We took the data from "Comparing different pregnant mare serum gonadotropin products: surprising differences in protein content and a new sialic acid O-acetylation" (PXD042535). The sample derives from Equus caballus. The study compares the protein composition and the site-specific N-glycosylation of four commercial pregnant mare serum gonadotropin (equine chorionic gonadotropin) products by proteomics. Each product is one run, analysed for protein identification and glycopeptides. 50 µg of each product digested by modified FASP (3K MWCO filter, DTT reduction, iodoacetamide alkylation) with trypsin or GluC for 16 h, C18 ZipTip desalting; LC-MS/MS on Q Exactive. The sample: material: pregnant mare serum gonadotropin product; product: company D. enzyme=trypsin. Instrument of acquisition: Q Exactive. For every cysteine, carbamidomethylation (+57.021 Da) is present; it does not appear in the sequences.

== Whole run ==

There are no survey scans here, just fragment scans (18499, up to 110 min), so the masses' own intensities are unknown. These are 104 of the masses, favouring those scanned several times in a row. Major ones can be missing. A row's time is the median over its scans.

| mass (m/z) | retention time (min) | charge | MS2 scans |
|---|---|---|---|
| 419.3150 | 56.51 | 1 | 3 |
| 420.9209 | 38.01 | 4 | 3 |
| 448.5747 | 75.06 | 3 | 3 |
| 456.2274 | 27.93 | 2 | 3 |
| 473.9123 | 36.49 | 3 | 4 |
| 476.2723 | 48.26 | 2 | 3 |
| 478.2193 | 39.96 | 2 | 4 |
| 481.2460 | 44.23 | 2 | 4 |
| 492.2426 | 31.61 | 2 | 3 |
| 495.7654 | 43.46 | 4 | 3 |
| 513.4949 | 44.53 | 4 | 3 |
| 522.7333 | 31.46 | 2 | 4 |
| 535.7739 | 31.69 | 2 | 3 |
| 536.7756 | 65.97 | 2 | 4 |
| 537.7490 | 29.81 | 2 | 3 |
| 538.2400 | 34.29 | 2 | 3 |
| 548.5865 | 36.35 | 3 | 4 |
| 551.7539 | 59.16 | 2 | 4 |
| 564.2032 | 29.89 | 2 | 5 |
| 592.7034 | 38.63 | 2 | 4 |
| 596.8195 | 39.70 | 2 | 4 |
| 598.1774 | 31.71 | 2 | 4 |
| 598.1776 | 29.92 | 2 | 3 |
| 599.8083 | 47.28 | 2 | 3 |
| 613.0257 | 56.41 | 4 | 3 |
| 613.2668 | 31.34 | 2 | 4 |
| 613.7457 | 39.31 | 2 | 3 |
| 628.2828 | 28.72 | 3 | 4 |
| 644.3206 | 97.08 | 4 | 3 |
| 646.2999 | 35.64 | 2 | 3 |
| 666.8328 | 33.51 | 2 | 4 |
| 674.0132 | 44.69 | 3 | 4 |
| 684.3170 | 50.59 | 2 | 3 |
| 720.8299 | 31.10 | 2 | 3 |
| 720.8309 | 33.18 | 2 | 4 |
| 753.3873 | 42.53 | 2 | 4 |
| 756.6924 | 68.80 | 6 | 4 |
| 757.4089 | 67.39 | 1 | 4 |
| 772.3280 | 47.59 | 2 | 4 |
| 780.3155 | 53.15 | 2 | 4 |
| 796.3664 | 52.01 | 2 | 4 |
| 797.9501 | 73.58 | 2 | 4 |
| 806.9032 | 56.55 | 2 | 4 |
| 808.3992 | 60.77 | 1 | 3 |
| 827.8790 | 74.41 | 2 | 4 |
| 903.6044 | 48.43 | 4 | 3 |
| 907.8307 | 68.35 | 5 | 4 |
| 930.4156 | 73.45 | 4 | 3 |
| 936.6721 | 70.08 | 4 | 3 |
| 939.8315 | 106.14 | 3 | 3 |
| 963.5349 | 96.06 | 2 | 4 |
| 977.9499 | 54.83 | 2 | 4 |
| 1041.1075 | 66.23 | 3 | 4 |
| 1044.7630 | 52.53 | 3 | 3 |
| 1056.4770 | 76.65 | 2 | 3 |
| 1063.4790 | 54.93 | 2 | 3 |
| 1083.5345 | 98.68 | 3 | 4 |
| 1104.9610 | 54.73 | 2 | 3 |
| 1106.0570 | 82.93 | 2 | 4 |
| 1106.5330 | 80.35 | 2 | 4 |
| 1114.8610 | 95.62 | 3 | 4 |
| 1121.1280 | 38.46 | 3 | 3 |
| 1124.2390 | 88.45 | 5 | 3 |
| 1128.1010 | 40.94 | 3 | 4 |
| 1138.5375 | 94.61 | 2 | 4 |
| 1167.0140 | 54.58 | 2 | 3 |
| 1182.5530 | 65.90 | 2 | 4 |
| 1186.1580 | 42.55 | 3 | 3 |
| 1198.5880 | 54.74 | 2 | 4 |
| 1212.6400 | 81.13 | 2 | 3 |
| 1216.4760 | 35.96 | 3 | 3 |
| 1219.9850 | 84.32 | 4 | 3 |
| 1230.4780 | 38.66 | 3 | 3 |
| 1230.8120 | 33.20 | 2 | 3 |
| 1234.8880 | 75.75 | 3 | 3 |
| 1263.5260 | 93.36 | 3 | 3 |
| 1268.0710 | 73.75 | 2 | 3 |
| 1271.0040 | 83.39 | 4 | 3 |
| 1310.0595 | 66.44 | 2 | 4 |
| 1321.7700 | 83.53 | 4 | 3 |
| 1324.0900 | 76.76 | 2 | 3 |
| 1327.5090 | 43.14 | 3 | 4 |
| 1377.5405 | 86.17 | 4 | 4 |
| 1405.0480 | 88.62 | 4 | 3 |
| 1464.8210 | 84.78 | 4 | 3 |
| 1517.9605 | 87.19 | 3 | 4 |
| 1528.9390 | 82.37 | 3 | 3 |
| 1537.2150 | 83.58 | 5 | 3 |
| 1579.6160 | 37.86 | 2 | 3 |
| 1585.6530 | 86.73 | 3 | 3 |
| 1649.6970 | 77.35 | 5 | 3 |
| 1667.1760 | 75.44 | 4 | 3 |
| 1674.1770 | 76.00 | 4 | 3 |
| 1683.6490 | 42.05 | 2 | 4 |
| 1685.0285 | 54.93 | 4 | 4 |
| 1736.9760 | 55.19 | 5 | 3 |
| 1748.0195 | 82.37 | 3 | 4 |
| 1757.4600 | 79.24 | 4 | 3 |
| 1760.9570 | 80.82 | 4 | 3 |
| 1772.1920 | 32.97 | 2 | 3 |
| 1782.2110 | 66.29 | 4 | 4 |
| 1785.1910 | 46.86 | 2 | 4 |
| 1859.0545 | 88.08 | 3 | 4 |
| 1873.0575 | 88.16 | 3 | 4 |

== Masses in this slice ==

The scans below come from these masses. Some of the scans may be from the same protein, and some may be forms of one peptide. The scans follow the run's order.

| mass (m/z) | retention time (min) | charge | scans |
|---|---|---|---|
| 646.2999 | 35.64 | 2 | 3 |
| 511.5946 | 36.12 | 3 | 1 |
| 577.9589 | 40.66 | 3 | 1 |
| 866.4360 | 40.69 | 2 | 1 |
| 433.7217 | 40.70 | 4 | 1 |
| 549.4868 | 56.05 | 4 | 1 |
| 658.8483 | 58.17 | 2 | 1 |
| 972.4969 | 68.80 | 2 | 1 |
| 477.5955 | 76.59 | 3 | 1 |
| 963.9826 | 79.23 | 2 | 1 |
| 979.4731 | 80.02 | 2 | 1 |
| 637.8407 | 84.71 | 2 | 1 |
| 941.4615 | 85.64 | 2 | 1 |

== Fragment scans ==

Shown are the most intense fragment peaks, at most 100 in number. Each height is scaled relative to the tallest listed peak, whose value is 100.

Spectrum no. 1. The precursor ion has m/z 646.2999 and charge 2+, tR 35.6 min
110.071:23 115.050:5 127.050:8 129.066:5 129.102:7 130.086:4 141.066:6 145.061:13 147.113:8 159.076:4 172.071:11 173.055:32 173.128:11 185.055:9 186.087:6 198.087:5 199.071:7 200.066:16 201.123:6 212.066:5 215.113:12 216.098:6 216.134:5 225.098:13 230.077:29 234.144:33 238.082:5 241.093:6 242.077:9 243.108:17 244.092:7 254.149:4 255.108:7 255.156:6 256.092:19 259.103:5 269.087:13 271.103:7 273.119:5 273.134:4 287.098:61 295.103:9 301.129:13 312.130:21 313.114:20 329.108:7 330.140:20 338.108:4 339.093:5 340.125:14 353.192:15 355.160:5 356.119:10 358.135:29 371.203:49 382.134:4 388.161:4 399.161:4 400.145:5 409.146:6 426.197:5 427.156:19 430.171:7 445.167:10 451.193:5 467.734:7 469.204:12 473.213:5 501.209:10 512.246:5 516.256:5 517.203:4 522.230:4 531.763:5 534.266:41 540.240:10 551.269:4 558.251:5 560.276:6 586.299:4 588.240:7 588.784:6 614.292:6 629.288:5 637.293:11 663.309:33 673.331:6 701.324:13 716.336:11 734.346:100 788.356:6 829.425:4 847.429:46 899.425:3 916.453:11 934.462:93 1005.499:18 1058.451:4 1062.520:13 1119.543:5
Matched peaks:
m/z 147.113: y1
m/z 234.144: y2
m/z 371.203: y3
m/z 534.266: y4
m/z 663.309: y5
m/z 734.346: y6
m/z 847.429: y7
m/z 934.462: y8
m/z 467.734: y8^2
m/z 1005.499: y9
m/z 1062.520: y10
m/z 531.763: y10^2
m/z 1119.543: y11
m/z 560.276: y11^2
m/z 588.784: y12^2
m/z 173.055: b2
m/z 230.077: b3
m/z 287.098: b4
m/z 358.135: b5
m/z 445.167: b6
m/z 558.251: b7
m/z 629.288: b8
m/z 1058.451: b11
m/z 129.102: y1-H2O
m/z 130.086: y1-NH3
m/z 216.134: y2-H2O
m/z 353.192: y3-H2O
m/z 516.256: y4-H2O
m/z 716.336: y6-H2O
m/z 829.425: y7-H2O
m/z 916.453: y8-H2O
m/z 551.269: y11-H2O^2
m/z 212.066: b3-H2O
m/z 269.087: b4-H2O
m/z 340.125: b5-H2O
m/z 427.156: b6-H2O
m/z 540.240: b7-H2O
m/z 145.061: a2
m/z 259.103: a4
m/z 330.140: a5
m/z 637.293: parent-H2O^2
m/z 115.050: GG internal
m/z 129.066: GA internal
m/z 141.066: AS-H2O internal
m/z 159.076: AS internal
m/z 172.071: GGG internal
m/z 173.128: SL-CO internal
m/z 186.087: GGA internal
m/z 198.087: GAS-H2O internal
m/z 201.123: SL internal
m/z 216.098: GAS internal
m/z 225.098: HS internal
m/z 243.108: GGGA internal
m/z 273.119: GGAS internal
m/z 273.134: YH-CO internal
m/z 301.129: YH internal
m/z 388.161: YHS internal
m/z 430.171: EYH internal
m/z 501.209: AEYH internal
m/z 517.203: EYHS internal
m/z 110.071: imm. H
Sequence: DGGGASLAEYHSK
Conf.: secure
Alternative assignments: none found
Source protein: Apolipoprotein A-I (APOA1, A0A9L0RR06)

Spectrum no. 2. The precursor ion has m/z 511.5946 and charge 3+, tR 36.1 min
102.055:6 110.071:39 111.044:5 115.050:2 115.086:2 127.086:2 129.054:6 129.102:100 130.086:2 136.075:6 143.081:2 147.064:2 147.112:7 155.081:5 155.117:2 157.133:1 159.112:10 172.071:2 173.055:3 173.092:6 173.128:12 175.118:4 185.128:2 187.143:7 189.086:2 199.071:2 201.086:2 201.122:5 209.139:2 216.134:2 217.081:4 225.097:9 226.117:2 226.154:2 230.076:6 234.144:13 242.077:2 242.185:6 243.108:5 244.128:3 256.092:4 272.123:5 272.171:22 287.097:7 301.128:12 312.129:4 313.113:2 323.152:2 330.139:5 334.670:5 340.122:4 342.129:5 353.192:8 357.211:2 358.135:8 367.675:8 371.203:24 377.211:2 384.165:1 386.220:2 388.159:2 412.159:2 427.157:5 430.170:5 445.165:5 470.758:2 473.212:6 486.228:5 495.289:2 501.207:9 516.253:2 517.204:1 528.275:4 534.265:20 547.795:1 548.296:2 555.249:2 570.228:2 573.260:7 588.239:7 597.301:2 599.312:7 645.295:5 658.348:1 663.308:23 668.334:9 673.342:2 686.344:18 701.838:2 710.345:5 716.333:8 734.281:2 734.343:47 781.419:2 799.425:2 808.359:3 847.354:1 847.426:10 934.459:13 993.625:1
Relative to scan 1, this peptide measures about 241.18 Da heavier. The peaks in common include that scan's y1, y2, y3, y4, y5, y6, y7 and y8. Moved by the same mass: that scan's b4 to 528.275 (b6 here), b5 to 599.312 (b7 here), b6 to 686.344 (b8 here), b7 to 799.425 (b9 here).
Matched peaks:
m/z 147.112: y1
m/z 234.144: y2
m/z 371.203: y3
m/z 534.265: y4
m/z 663.308: y5
m/z 734.343: y6
m/z 367.675: y6^2
m/z 847.426: y7
m/z 934.459: y8
m/z 710.345: y14^2
m/z 242.185: b2
m/z 357.211: b3
m/z 528.275: b6
m/z 599.312: b7
m/z 686.344: b8
m/z 799.425: b9
m/z 129.102: y1-H2O
m/z 130.086: y1-NH3
m/z 216.134: y2-H2O
m/z 353.192: y3-H2O
m/z 516.253: y4-H2O
m/z 645.295: y5-H2O
m/z 323.152: y5-H2O^2
m/z 716.333: y6-H2O
m/z 668.334: b8-H2O
m/z 334.670: b8-H2O^2
m/z 781.419: b9-H2O
m/z 658.348: a8
m/z 115.050: GG internal
m/z 157.133: LA-CO internal
m/z 172.071: GGG internal
m/z 173.055: DG internal
m/z 173.092: AE-CO internal
m/z 173.128: SL-CO internal
m/z 185.128: LA internal
m/z 201.086: AE internal
m/z 201.122: SL internal
m/z 225.097: HS internal
m/z 230.076: DGG internal
m/z 243.108: GGGA internal
m/z 244.128: KD internal
m/z 287.097: DGGG internal
m/z 301.128: YH internal
m/z 388.159: YHS internal
m/z 412.159: EYH-H2O internal
m/z 430.170: EYH internal
m/z 501.207: AEYH internal
m/z 517.204: EYHS internal
m/z 102.055: imm. E
m/z 110.071: imm. H
m/z 136.075: imm. Y
Sequence: LKDGGGASLAEYHSK
Conf.: secure
Alternative assignments: none found
Source protein: Apolipoprotein A-I (APOA1, A0A9L0RR06)

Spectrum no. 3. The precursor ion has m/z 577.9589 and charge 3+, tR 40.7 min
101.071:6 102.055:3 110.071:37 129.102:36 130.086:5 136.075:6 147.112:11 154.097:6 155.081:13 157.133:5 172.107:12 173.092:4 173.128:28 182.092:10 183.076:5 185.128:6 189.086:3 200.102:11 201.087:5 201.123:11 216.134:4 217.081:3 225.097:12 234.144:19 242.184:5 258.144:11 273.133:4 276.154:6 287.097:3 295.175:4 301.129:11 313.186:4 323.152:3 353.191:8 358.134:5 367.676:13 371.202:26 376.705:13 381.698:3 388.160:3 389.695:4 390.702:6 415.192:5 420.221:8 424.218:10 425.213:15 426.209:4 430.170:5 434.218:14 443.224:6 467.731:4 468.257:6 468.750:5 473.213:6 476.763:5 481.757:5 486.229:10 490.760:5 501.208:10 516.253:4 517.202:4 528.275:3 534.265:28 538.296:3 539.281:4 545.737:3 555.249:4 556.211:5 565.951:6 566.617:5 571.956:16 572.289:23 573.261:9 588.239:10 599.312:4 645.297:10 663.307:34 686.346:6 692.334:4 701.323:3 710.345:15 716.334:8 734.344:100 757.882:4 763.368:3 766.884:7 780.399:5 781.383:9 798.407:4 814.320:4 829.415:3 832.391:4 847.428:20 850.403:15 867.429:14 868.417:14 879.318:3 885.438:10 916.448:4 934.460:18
Relative to scan 2, this peptide measures about 199.09 Da heavier. Shared peaks include scan 2's y3, y4, y5, y6, y6^2, y7, y8 and y14^2. Shifted by that mass: that scan's b7 to 798.407 (b9 here), b8 to 885.438 (b10 here).
Matched peaks:
m/z 147.112: y1
m/z 234.144: y2
m/z 371.202: y3
m/z 534.265: y4
m/z 663.307: y5
m/z 734.344: y6
m/z 367.676: y6^2
m/z 847.428: y7
m/z 424.218: y7^2
m/z 934.460: y8
m/z 467.731: y8^2
m/z 710.345: y14^2
m/z 766.884: y15^2
m/z 200.102: b2
m/z 313.186: b3
m/z 798.407: b9
m/z 885.438: b10
m/z 443.224: b10^2
m/z 129.102: y1-H2O
m/z 130.086: y1-NH3
m/z 216.134: y2-H2O
m/z 353.191: y3-H2O
m/z 516.253: y4-H2O
m/z 645.297: y5-H2O
m/z 323.152: y5-H2O^2
m/z 716.334: y6-H2O
m/z 829.415: y7-H2O
m/z 916.448: y8-H2O
m/z 757.882: y15-H2O^2
m/z 182.092: b2-H2O
m/z 183.076: b2-NH3
m/z 295.175: b3-H2O
m/z 538.296: b5-H2O
m/z 539.281: b5-NH3
m/z 780.399: b9-H2O
m/z 781.383: b9-NH3
m/z 390.702: b9-H2O^2
m/z 867.429: b10-H2O
m/z 868.417: b10-NH3
m/z 434.218: b10-H2O^2
m/z 490.760: b11-H2O^2
m/z 101.071: a1
m/z 172.107: a2
m/z 571.956: parent-H2O^3
m/z 157.133: AL-CO internal
m/z 173.092: AE-CO internal
m/z 173.128: SL-CO internal
m/z 185.128: AL internal
m/z 201.087: AE internal
m/z 201.123: SL internal
m/z 225.097: HS internal
m/z 242.184: LK internal
m/z 273.133: YH-CO internal
m/z 287.097: DGGG internal
m/z 301.129: YH internal
m/z 388.160: YHS internal
m/z 430.170: EYH internal
m/z 501.208: AEYH internal
m/z 517.202: EYHS internal
m/z 102.055: imm. E
m/z 110.071: imm. H
m/z 136.075: imm. Y
m/z 572.289: parent-H2O^3 iso1
Sequence: QALKDGGGASLAEYHSK
Conf.: secure
Alternative assignments: none found
Source protein: Apolipoprotein A-I (APOA1, A0A9L0RR06)

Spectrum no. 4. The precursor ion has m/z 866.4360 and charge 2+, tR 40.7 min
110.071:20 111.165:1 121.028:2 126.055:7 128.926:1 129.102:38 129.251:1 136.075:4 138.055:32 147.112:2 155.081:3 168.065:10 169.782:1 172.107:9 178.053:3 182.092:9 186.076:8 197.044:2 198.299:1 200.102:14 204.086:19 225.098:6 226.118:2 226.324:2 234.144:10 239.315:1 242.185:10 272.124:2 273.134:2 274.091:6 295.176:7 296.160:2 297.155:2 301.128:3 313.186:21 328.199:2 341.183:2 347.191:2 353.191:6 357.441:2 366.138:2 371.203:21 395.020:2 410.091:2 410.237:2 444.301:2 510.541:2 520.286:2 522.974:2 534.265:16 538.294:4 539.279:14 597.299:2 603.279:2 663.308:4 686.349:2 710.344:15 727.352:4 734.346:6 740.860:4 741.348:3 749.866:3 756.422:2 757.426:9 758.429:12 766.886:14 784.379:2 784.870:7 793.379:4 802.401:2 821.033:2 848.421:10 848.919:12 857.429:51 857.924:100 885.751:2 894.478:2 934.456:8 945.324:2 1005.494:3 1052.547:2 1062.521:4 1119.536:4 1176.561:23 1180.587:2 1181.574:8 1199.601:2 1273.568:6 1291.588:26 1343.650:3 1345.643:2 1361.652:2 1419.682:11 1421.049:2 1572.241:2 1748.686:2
Same neutral mass as scan 3, at another charge and at about the same time. Shared peaks include scan 3's y2, y3, y4, y5, y6, y8, y14^2 and y15^2.
Matched peaks:
m/z 147.112: y1
m/z 234.144: y2
m/z 371.203: y3
m/z 534.265: y4
m/z 663.308: y5
m/z 734.346: y6
m/z 934.456: y8
m/z 1005.494: y9
m/z 1062.521: y10
m/z 1119.536: y11
m/z 1176.561: y12
m/z 1291.588: y13
m/z 1419.682: y14
m/z 710.344: y14^2
m/z 766.886: y15^2
m/z 802.401: y16^2
m/z 200.102: b2
m/z 313.186: b3
m/z 749.866: b15^2
m/z 793.379: b16^2
m/z 129.102: y1-H2O
m/z 353.191: y3-H2O
m/z 1273.568: y13-H2O
m/z 182.092: b2-H2O
m/z 295.176: b3-H2O
m/z 296.160: b3-NH3
m/z 538.294: b5-H2O
m/z 539.279: b5-NH3
m/z 1180.587: b13-H2O
m/z 1181.574: b13-NH3
m/z 1343.650: b14-H2O
m/z 740.860: b15-H2O^2
m/z 741.348: b15-NH3^2
m/z 784.379: b16-H2O^2
m/z 784.870: b16-NH3^2
m/z 172.107: a2
m/z 857.429: parent-H2O^2
m/z 857.924: parent-NH3^2
m/z 225.098: HS internal
m/z 242.185: LK internal
m/z 273.134: YH-CO internal
m/z 301.128: YH internal
m/z 110.071: imm. H
m/z 136.075: imm. Y
Sequence: QALKDGGGASLAEYHSK
Conf.: secure
Alternative assignments: none found
Source protein: Apolipoprotein A-I (APOA1, A0A9L0RR06)

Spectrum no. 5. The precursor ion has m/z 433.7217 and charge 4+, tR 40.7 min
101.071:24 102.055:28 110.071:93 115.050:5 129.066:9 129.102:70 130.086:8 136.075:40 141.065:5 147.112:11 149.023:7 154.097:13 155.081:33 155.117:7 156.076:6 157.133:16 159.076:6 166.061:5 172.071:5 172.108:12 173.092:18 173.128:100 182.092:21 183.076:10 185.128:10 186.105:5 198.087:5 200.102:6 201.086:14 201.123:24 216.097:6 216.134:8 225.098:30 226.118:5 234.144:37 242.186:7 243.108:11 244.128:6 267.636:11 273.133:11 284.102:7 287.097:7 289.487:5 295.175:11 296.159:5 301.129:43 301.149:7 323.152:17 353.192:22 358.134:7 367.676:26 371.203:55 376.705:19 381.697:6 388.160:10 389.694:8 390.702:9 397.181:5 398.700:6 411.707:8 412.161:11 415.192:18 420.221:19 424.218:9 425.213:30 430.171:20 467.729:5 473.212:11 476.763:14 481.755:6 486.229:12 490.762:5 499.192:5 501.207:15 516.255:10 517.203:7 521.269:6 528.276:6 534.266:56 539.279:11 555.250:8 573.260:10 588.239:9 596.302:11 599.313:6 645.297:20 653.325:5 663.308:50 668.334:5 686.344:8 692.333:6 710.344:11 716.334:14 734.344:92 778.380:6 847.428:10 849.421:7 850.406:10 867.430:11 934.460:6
Same neutral mass as scan 4, at another charge and at about the same time. Recurring here: scan 4's y1, y2, y3, y4, y5, y6, y8 and y14^2.
Matched peaks:
m/z 147.112: y1
m/z 234.144: y2
m/z 371.203: y3
m/z 186.105: y3^2
m/z 534.266: y4
m/z 267.636: y4^2
m/z 663.308: y5
m/z 734.344: y6
m/z 367.676: y6^2
m/z 847.428: y7
m/z 424.218: y7^2
m/z 934.460: y8
m/z 467.729: y8^2
m/z 710.344: y14^2
m/z 200.102: b2
m/z 129.102: y1-H2O
m/z 130.086: y1-NH3
m/z 216.134: y2-H2O
m/z 353.192: y3-H2O
m/z 516.255: y4-H2O
m/z 645.297: y5-H2O
m/z 323.152: y5-H2O^2
m/z 716.334: y6-H2O
m/z 182.092: b2-H2O
m/z 183.076: b2-NH3
m/z 295.175: b3-H2O
m/z 296.159: b3-NH3
m/z 539.279: b5-NH3
m/z 596.302: b6-NH3
m/z 653.325: b7-NH3
m/z 390.702: b9-H2O^2
m/z 867.430: b10-H2O
m/z 490.762: b11-H2O^2
m/z 101.071: a1
m/z 172.108: a2
m/z 115.050: GG internal
m/z 129.066: GA internal
m/z 141.065: AS-H2O internal
m/z 157.133: AL-CO internal
m/z 159.076: AS internal
m/z 172.071: GGG internal
m/z 173.092: AE-CO internal
m/z 173.128: SL-CO internal
m/z 185.128: AL internal
m/z 198.087: GAS-H2O internal
m/z 201.086: AE internal
m/z 201.123: SL internal
m/z 216.097: GAS internal
m/z 225.098: HS internal
m/z 242.186: LK internal
m/z 243.108: GGGA internal
m/z 244.128: KD internal
m/z 273.133: YH-CO internal
m/z 287.097: DGGG internal
m/z 301.129: YH internal
m/z 301.149: KDG internal
m/z 388.160: YHS internal
m/z 412.161: EYH-H2O internal
m/z 430.171: EYH internal
m/z 501.207: AEYH internal
m/z 517.203: EYHS internal
m/z 102.055: imm. E
m/z 110.071: imm. H
m/z 136.075: imm. Y
Sequence: QALKDGGGASLAEYHSK
Conf.: secure
Alternative assignments: none found
Source protein: Apolipoprotein A-I (APOA1, A0A9L0RR06)

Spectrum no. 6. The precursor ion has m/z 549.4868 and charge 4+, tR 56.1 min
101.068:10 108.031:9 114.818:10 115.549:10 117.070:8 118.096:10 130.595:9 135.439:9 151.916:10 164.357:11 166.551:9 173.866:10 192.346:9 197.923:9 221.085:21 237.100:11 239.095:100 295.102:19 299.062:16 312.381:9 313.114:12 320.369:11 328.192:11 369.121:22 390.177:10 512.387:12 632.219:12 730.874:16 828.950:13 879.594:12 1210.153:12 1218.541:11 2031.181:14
Matched peaks: nothing assigned
Sequence: unidentified

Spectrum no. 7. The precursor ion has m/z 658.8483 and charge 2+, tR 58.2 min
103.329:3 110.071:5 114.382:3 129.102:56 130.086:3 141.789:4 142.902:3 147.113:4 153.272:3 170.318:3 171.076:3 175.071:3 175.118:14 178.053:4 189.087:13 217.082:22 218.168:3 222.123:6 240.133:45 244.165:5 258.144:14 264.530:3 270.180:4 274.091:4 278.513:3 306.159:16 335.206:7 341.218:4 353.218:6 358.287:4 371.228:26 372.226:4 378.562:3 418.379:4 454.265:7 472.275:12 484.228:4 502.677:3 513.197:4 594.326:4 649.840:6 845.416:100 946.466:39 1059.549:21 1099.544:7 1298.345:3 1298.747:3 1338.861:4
Matched peaks:
m/z 175.118: y1
m/z 306.159: y2
m/z 845.416: y7
m/z 946.466: y8
m/z 1059.549: y9
m/z 594.326: y10^2
m/z 258.144: b2
m/z 371.228: b3
m/z 472.275: b4
m/z 240.133: b2-H2O
m/z 353.218: b3-H2O
m/z 454.265: b4-H2O
m/z 649.840: parent-H2O^2
Sequence: EKLTPLAEEMR
Conf.: secure
Alternative assignments: none found
Source protein: Apolipoprotein A-I (APOA1, A0A9L0RR06)

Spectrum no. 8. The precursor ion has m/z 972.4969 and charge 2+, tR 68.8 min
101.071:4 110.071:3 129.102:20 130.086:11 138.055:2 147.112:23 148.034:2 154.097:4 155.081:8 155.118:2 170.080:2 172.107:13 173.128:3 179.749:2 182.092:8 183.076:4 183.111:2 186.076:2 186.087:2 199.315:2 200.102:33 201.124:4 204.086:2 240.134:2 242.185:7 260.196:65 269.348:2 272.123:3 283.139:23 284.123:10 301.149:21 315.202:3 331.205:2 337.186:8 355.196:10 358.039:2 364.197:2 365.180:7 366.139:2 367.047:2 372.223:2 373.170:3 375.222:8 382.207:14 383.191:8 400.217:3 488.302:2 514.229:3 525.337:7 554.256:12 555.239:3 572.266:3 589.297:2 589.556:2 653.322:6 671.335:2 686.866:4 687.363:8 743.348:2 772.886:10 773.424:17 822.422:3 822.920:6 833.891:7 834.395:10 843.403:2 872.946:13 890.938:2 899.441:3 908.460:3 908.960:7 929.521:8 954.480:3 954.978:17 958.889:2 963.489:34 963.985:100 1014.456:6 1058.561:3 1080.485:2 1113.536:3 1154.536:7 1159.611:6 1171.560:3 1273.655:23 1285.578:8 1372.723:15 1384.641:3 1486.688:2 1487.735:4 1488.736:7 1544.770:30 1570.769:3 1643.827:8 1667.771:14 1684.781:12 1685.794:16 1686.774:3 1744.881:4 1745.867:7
Matched peaks:
m/z 147.112: y1
m/z 260.196: y2
m/z 375.222: y3
m/z 488.302: y4
m/z 773.424: y7
m/z 929.521: y8
m/z 1058.561: y9
m/z 1159.611: y10
m/z 1273.655: y11
m/z 1372.723: y12
m/z 686.866: y12^2
m/z 1487.735: y13
m/z 1544.770: y14
m/z 772.886: y14^2
m/z 1643.827: y15
m/z 822.422: y15^2
m/z 1744.881: y16
m/z 872.946: y16^2
m/z 908.460: y17^2
m/z 200.102: b2
m/z 301.149: b3
m/z 400.217: b4
m/z 572.266: b6
m/z 671.335: b7
m/z 1171.560: b11
m/z 1684.781: b16
m/z 899.441: b17^2
m/z 129.102: y1-H2O
m/z 130.086: y1-NH3
m/z 242.185: y2-H2O
m/z 182.092: b2-H2O
m/z 183.076: b2-NH3
m/z 283.139: b3-H2O
m/z 284.123: b3-NH3
m/z 382.207: b4-H2O
m/z 383.191: b4-NH3
m/z 554.256: b6-H2O
m/z 555.239: b6-NH3
m/z 653.322: b7-H2O
m/z 1154.536: b11-NH3
m/z 1667.771: b16-NH3
m/z 833.891: b16-H2O^2
m/z 834.395: b16-NH3^2
m/z 890.938: b17-NH3^2
m/z 101.071: a1
m/z 172.107: a2
m/z 372.223: a4
m/z 963.489: parent-H2O^2
m/z 963.985: parent-NH3^2
m/z 155.081: PG internal
m/z 173.128: TV-CO internal
m/z 183.111: TV-H2O internal
m/z 201.124: TV internal
m/z 272.123: VGD internal
m/z 373.170: TVGD internal
m/z 514.229: PGMLD internal
m/z 822.920: y15^2 iso1
m/z 908.960: y17^2 iso1
m/z 1685.794: b16 iso1
Sequence: QATVGDVNTERPGMLDLK
Conf.: secure
Alternative assignments: none found
Source protein: Acyl-CoA-binding protein (DBI, A0A5F5PJZ0)

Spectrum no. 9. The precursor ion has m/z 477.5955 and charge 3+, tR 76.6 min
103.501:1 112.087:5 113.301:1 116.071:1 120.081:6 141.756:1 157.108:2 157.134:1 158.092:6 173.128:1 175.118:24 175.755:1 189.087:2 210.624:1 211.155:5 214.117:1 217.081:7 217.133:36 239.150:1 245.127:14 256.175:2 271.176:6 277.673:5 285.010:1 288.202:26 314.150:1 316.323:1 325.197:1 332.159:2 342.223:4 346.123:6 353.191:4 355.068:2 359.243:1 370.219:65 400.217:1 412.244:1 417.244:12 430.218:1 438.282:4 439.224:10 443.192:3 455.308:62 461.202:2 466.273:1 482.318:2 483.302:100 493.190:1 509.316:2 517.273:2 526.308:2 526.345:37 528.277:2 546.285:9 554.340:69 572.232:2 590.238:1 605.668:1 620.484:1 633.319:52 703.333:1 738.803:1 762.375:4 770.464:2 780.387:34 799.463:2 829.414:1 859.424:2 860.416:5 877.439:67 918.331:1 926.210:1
Matched peaks:
m/z 175.118: y1
m/z 288.202: y2
m/z 417.244: y3
m/z 546.285: y4
m/z 633.319: y5
m/z 780.387: y6
m/z 877.439: y7
m/z 439.224: y7^2
m/z 256.175: b2
m/z 370.219: b3
m/z 483.302: b4
m/z 554.340: b5
m/z 277.673: b5^2
m/z 157.108: y1-H2O
m/z 158.092: y1-NH3
m/z 271.176: y2-NH3
m/z 400.217: y3-NH3
m/z 528.277: y4-H2O
m/z 762.375: y6-H2O
m/z 859.424: y7-H2O
m/z 860.416: y7-NH3
m/z 430.218: y7-H2O^2
m/z 239.150: b2-NH3
m/z 120.081: b2-NH3^2
m/z 353.191: b3-NH3
m/z 466.273: b4-NH3
m/z 342.223: a3
m/z 455.308: a4
m/z 526.345: a5
m/z 189.087: SE-CO internal
m/z 214.117: VN internal
m/z 217.081: SE internal
m/z 217.133: PF-CO internal
m/z 245.127: PF internal
m/z 314.150: PFS-H2O internal
m/z 332.159: PFS internal
m/z 346.123: SEE internal
m/z 461.202: PFSE internal
m/z 493.190: FSEE internal
m/z 703.333: PFSEEL internal
m/z 112.087: imm. R-NH3
Sequence: RVNLAPFSEELR
Conf.: secure
Alternative assignments: none found
Source protein: Apolipoprotein A-I (APOA1, A0A9L0RR06)

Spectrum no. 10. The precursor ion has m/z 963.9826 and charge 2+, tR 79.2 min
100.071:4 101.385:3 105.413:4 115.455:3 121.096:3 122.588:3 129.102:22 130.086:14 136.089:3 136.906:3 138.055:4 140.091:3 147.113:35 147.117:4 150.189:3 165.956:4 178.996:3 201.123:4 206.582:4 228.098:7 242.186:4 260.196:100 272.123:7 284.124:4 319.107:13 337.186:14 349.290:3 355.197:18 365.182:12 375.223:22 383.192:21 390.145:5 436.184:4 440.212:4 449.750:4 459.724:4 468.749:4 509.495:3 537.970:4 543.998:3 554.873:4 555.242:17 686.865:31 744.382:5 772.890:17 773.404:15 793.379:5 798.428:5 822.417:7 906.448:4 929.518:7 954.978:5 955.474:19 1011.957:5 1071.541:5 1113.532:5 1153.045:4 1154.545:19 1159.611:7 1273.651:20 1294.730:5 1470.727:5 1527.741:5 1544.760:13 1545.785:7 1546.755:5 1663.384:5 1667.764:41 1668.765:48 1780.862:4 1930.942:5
Relative to scan 8, this peptide measures about 17.03 Da lighter. Shared peaks include scan 8's y3, y8, y10, y11, y12^2, y14, y14^2 and y15^2. Shifted by that mass: scan 8's b3 to 284.124, b4 to 383.192, b6 to 555.242, b11 to 1154.545, b16 to 1667.764.
Matched peaks:
m/z 147.113: y1
m/z 260.196: y2
m/z 375.223: y3
m/z 929.518: y8
m/z 1159.611: y10
m/z 1273.651: y11
m/z 686.865: y12^2
m/z 744.382: y13^2
m/z 1544.760: y14
m/z 772.890: y14^2
m/z 822.417: y15^2
m/z 284.124: b3
m/z 383.192: b4
m/z 440.212: b5
m/z 555.242: b6
m/z 1154.545: b11
m/z 1667.764: b16
m/z 1780.862: b17
m/z 129.102: y1-H2O
m/z 130.086: y1-NH3
m/z 242.186: y2-H2O
m/z 1470.727: y13-NH3
m/z 1527.741: y14-NH3
m/z 365.182: b4-H2O
m/z 355.197: a4
m/z 954.978: parent-H2O^2
m/z 955.474: parent-NH3^2
m/z 201.123: TV internal
m/z 272.123: VGD internal
m/z 1668.765: b16 iso1
Sequence: [-17.0265]-QATVGDVNTERPGMLDLK
Conf.: secure
Alternative assignments: none found
Source protein: Acyl-CoA-binding protein (DBI, A0A5F5PJZ0)

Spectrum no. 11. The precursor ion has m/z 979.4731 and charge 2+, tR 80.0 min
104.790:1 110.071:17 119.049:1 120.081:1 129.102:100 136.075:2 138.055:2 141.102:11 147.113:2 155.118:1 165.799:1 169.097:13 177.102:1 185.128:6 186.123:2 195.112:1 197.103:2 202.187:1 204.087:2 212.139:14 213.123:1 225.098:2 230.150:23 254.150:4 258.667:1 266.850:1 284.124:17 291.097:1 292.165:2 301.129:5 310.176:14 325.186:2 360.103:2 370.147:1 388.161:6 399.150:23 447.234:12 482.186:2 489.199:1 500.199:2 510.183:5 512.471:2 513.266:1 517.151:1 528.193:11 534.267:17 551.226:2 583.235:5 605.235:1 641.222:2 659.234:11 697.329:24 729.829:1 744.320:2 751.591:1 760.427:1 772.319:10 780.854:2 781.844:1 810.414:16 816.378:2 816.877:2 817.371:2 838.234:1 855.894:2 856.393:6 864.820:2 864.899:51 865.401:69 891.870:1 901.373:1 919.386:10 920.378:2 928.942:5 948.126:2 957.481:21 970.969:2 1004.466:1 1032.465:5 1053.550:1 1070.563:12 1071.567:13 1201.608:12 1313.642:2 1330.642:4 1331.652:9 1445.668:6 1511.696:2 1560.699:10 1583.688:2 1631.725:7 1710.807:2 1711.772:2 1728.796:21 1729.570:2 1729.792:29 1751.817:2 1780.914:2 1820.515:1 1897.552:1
Matched peaks:
m/z 147.113: y1
m/z 310.176: y2
m/z 447.234: y3
m/z 534.267: y4
m/z 697.329: y5
m/z 810.414: y6
m/z 957.481: y7
m/z 1070.563: y8
m/z 1201.608: y9
m/z 1330.642: y10
m/z 1445.668: y11
m/z 1560.699: y12
m/z 780.854: y12^2
m/z 1631.725: y13
m/z 816.378: y13^2
m/z 1728.796: y14
m/z 864.899: y14^2
m/z 928.942: y15^2
m/z 230.150: b2
m/z 513.266: b5
m/z 1511.696: b13
m/z 129.102: y1-H2O
m/z 292.165: y2-H2O
m/z 1711.772: y14-NH3
m/z 855.894: y14-H2O^2
m/z 856.393: y14-NH3^2
m/z 212.139: b2-H2O
m/z 213.123: b2-NH3
m/z 141.102: PA-CO internal
m/z 169.097: PA internal
m/z 197.103: SH-CO internal
m/z 225.098: SH internal
m/z 284.124: PAD internal
m/z 301.129: HY internal
m/z 360.103: DDE internal
m/z 370.147: YSH-H2O internal
m/z 388.161: YSH internal
m/z 399.150: PADD internal
m/z 489.199: DEML internal
m/z 528.193: PADDE internal
m/z 551.226: YSHY internal
m/z 659.234: PADDEM internal
m/z 110.071: imm. H
m/z 120.081: imm. F
m/z 136.075: imm. Y
m/z 816.877: y13^2 iso1
m/z 817.371: y13^2 iso2
m/z 865.401: y14^2 iso1
m/z 1071.567: y8 iso1
m/z 1729.792: y14 iso1
Sequence: TKPADDEMLFIYSHYK
Conf.: secure
Alternative assignments: none found
Source protein: Acyl-CoA-binding protein (DBI, A0A5F5PJZ0)

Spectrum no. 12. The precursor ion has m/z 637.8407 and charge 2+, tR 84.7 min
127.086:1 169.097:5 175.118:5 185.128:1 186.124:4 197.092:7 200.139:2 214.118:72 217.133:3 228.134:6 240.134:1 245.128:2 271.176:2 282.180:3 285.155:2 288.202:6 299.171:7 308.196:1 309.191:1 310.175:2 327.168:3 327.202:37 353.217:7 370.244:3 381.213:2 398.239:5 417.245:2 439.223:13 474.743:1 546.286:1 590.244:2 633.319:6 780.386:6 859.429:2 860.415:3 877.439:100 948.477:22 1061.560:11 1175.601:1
Relative to scan 9, this peptide measures about 156.10 Da lighter. Shared peaks include scan 9's y1, y2, y3, y4, y5, y6, y7 and y7^2. Moved by the same mass: scan 9's b3 to 214.118 (b2 here), b4 to 327.202 (b3 here), b5 to 398.239 (b4 here).
Matched peaks:
m/z 175.118: y1
m/z 288.202: y2
m/z 417.245: y3
m/z 546.286: y4
m/z 633.319: y5
m/z 780.386: y6
m/z 877.439: y7
m/z 439.223: y7^2
m/z 948.477: y8
m/z 474.743: y8^2
m/z 1061.560: y9
m/z 1175.601: y10
m/z 214.118: b2
m/z 327.202: b3
m/z 398.239: b4
m/z 271.176: y2-NH3
m/z 859.429: y7-H2O
m/z 860.415: y7-NH3
m/z 197.092: b2-NH3
m/z 309.191: b3-H2O
m/z 310.175: b3-NH3
m/z 381.213: b4-NH3
m/z 186.124: a2
m/z 370.244: a4
m/z 169.097: AP internal
m/z 185.128: LA internal
m/z 200.139: NL-CO internal
m/z 217.133: PF-CO internal
m/z 228.134: NL internal
m/z 245.128: PF internal
m/z 282.180: LAP internal
m/z 299.171: NLA internal
m/z 590.244: PFSEE internal
Sequence: VNLAPFSEELR
Conf.: secure
Alternative assignments: none found
Source protein: Apolipoprotein A-I (APOA1, A0A9L0RR06)

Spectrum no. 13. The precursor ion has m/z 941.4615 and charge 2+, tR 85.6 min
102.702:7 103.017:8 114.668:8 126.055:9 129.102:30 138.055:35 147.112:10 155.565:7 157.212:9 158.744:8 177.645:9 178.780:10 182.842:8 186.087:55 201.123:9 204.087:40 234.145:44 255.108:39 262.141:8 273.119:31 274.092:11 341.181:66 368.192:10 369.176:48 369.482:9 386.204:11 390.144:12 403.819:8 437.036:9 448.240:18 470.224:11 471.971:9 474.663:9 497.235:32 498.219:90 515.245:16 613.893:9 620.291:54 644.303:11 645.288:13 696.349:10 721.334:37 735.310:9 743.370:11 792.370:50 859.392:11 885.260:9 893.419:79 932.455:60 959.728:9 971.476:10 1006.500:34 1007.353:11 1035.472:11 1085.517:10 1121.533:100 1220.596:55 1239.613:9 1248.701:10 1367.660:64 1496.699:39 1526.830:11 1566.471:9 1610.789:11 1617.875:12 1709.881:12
Matched peaks:
m/z 147.112: y1
m/z 234.145: y2
m/z 448.240: y4
m/z 620.291: y6
m/z 721.334: y7
m/z 792.370: y8
m/z 893.419: y9
m/z 1006.500: y10
m/z 1121.533: y11
m/z 1220.596: y12
m/z 1367.660: y13
m/z 1496.699: y14
m/z 186.087: b2
m/z 273.119: b3
m/z 386.204: b4
m/z 515.245: b5
m/z 129.102: y1-H2O
m/z 255.108: b3-H2O
m/z 368.192: b4-H2O
m/z 369.176: b4-NH3
m/z 497.235: b5-H2O
m/z 498.219: b5-NH3
m/z 644.303: b6-H2O
m/z 645.288: b6-NH3
m/z 743.370: b7-H2O
m/z 971.476: b9-H2O
m/z 932.455: parent-H2O^2
m/z 201.123: SL internal
Sequence: QGSLEFVDITATGDDVSK
Conf.: secure
Alternative assignments: none found
Source protein: Glutaredoxin-1 (GLRX, A0A5F5PPQ9)

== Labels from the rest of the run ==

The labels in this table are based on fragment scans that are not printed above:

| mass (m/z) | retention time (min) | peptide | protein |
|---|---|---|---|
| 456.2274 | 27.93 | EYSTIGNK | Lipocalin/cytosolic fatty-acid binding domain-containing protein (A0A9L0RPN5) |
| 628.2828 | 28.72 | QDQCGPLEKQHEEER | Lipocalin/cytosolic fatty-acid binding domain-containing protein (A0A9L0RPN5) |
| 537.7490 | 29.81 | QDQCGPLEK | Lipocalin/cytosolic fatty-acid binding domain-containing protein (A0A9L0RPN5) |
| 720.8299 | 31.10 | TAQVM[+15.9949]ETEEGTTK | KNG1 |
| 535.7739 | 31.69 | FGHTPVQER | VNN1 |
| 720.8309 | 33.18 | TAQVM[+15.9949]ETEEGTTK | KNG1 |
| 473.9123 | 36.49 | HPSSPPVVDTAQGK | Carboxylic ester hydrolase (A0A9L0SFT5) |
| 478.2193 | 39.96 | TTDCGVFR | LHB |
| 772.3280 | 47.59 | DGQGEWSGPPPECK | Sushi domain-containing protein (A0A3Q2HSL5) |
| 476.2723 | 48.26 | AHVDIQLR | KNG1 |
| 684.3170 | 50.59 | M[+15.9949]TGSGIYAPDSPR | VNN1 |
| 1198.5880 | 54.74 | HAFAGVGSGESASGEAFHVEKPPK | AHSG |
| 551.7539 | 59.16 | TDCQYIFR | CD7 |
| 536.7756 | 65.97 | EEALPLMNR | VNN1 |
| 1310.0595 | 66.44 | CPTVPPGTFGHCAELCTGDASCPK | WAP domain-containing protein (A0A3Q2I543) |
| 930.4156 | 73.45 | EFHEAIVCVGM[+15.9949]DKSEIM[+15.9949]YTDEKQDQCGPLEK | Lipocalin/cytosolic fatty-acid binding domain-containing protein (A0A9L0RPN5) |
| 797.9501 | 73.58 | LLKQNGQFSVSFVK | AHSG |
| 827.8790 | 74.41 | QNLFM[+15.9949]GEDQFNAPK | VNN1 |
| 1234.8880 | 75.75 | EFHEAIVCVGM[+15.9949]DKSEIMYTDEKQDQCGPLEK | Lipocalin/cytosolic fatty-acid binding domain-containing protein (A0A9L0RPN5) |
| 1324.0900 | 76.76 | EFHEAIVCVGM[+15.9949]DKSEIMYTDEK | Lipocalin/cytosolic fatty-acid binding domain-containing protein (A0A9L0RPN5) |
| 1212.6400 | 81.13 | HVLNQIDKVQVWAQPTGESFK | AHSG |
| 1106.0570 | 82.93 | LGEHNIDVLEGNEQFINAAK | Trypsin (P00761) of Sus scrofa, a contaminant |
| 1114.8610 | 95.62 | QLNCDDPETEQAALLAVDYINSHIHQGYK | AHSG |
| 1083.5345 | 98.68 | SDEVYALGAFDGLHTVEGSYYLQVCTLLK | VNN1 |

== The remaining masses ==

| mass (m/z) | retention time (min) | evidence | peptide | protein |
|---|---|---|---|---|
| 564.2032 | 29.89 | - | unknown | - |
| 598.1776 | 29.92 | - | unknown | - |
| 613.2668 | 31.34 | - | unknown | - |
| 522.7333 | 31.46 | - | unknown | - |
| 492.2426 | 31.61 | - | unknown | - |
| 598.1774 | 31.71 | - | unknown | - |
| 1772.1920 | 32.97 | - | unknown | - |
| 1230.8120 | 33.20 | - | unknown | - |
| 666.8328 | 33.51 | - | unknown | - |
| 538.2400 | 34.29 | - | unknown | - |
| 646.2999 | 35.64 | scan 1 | DGGGASLAEYHSK | APOA1 |
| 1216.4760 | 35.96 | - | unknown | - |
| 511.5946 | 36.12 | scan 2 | LKDGGGASLAEYHSK | APOA1 |
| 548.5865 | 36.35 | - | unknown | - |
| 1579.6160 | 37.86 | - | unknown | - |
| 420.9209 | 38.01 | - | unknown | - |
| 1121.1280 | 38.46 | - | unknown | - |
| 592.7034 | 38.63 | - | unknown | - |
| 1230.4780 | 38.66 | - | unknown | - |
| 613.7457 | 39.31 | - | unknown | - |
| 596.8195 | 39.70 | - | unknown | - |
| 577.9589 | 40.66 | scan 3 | QALKDGGGASLAEYHSK | APOA1 |
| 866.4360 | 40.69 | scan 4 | QALKDGGGASLAEYHSK | APOA1 |
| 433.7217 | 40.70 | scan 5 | QALKDGGGASLAEYHSK | APOA1 |
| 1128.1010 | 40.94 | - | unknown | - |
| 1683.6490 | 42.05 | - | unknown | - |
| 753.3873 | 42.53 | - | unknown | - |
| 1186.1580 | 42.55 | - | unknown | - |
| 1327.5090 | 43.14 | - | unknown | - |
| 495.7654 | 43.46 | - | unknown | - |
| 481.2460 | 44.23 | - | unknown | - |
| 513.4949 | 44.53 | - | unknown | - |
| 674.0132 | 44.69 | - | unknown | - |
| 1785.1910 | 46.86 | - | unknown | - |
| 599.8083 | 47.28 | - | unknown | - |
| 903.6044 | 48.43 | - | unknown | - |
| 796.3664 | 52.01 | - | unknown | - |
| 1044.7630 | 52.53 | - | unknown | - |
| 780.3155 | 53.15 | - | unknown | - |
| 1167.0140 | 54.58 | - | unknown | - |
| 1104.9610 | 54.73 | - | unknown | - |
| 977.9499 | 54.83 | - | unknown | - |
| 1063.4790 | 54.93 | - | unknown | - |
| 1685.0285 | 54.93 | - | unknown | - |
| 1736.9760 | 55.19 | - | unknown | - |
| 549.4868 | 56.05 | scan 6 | unknown | - |
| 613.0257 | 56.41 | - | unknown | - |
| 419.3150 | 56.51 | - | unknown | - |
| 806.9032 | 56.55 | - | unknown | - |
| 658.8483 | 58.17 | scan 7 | EKLTPLAEEMR | APOA1 |
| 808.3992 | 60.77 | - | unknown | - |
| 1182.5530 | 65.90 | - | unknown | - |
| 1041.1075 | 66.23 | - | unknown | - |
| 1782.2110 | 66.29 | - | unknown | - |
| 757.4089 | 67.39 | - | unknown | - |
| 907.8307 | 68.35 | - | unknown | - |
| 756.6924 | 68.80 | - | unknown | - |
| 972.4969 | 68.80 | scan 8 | QATVGDVNTERPGMLDLK | DBI |
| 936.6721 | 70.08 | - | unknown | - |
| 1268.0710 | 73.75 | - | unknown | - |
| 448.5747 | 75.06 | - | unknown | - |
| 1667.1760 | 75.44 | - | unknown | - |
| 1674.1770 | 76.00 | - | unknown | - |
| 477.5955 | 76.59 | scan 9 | RVNLAPFSEELR | APOA1 |
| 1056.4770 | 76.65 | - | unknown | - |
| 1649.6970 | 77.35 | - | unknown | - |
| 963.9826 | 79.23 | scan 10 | [-17.0265]-QATVGDVNTERPGMLDLK | DBI |
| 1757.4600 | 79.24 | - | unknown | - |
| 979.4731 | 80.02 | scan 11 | TKPADDEMLFIYSHYK | DBI |
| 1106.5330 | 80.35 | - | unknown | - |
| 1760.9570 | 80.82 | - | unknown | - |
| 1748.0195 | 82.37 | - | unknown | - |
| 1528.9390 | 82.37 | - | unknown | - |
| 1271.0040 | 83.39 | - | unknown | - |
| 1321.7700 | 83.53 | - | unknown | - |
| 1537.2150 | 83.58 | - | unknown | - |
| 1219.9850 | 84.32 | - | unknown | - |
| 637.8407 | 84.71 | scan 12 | VNLAPFSEELR | APOA1 |
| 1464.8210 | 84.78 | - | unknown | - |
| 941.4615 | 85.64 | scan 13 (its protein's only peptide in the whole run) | QGSLEFVDITATGDDVSK | GLRX (rests on one peptide) |
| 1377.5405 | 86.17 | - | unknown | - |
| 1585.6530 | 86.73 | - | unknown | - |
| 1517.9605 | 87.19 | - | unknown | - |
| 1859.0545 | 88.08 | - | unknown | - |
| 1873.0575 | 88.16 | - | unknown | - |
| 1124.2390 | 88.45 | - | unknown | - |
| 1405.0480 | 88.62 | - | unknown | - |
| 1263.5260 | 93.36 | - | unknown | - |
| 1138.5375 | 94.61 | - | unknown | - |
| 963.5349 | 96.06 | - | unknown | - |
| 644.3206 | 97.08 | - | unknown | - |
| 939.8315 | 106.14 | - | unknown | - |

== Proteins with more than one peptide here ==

- Scans 1, 2, 3, 4, 5, 7, 9 and 12: 6 peptides of Apolipoprotein A-I (APOA1, A0A9L0RR06). These scans cover residues 147-157, 168-179 and 187-203 of its 251 residues.
- Scans 8, 10 and 11: 2 peptides of Acyl-CoA-binding protein (DBI, A0A5F5PJZ0). These scans cover residues 79-112 of its 148 residues.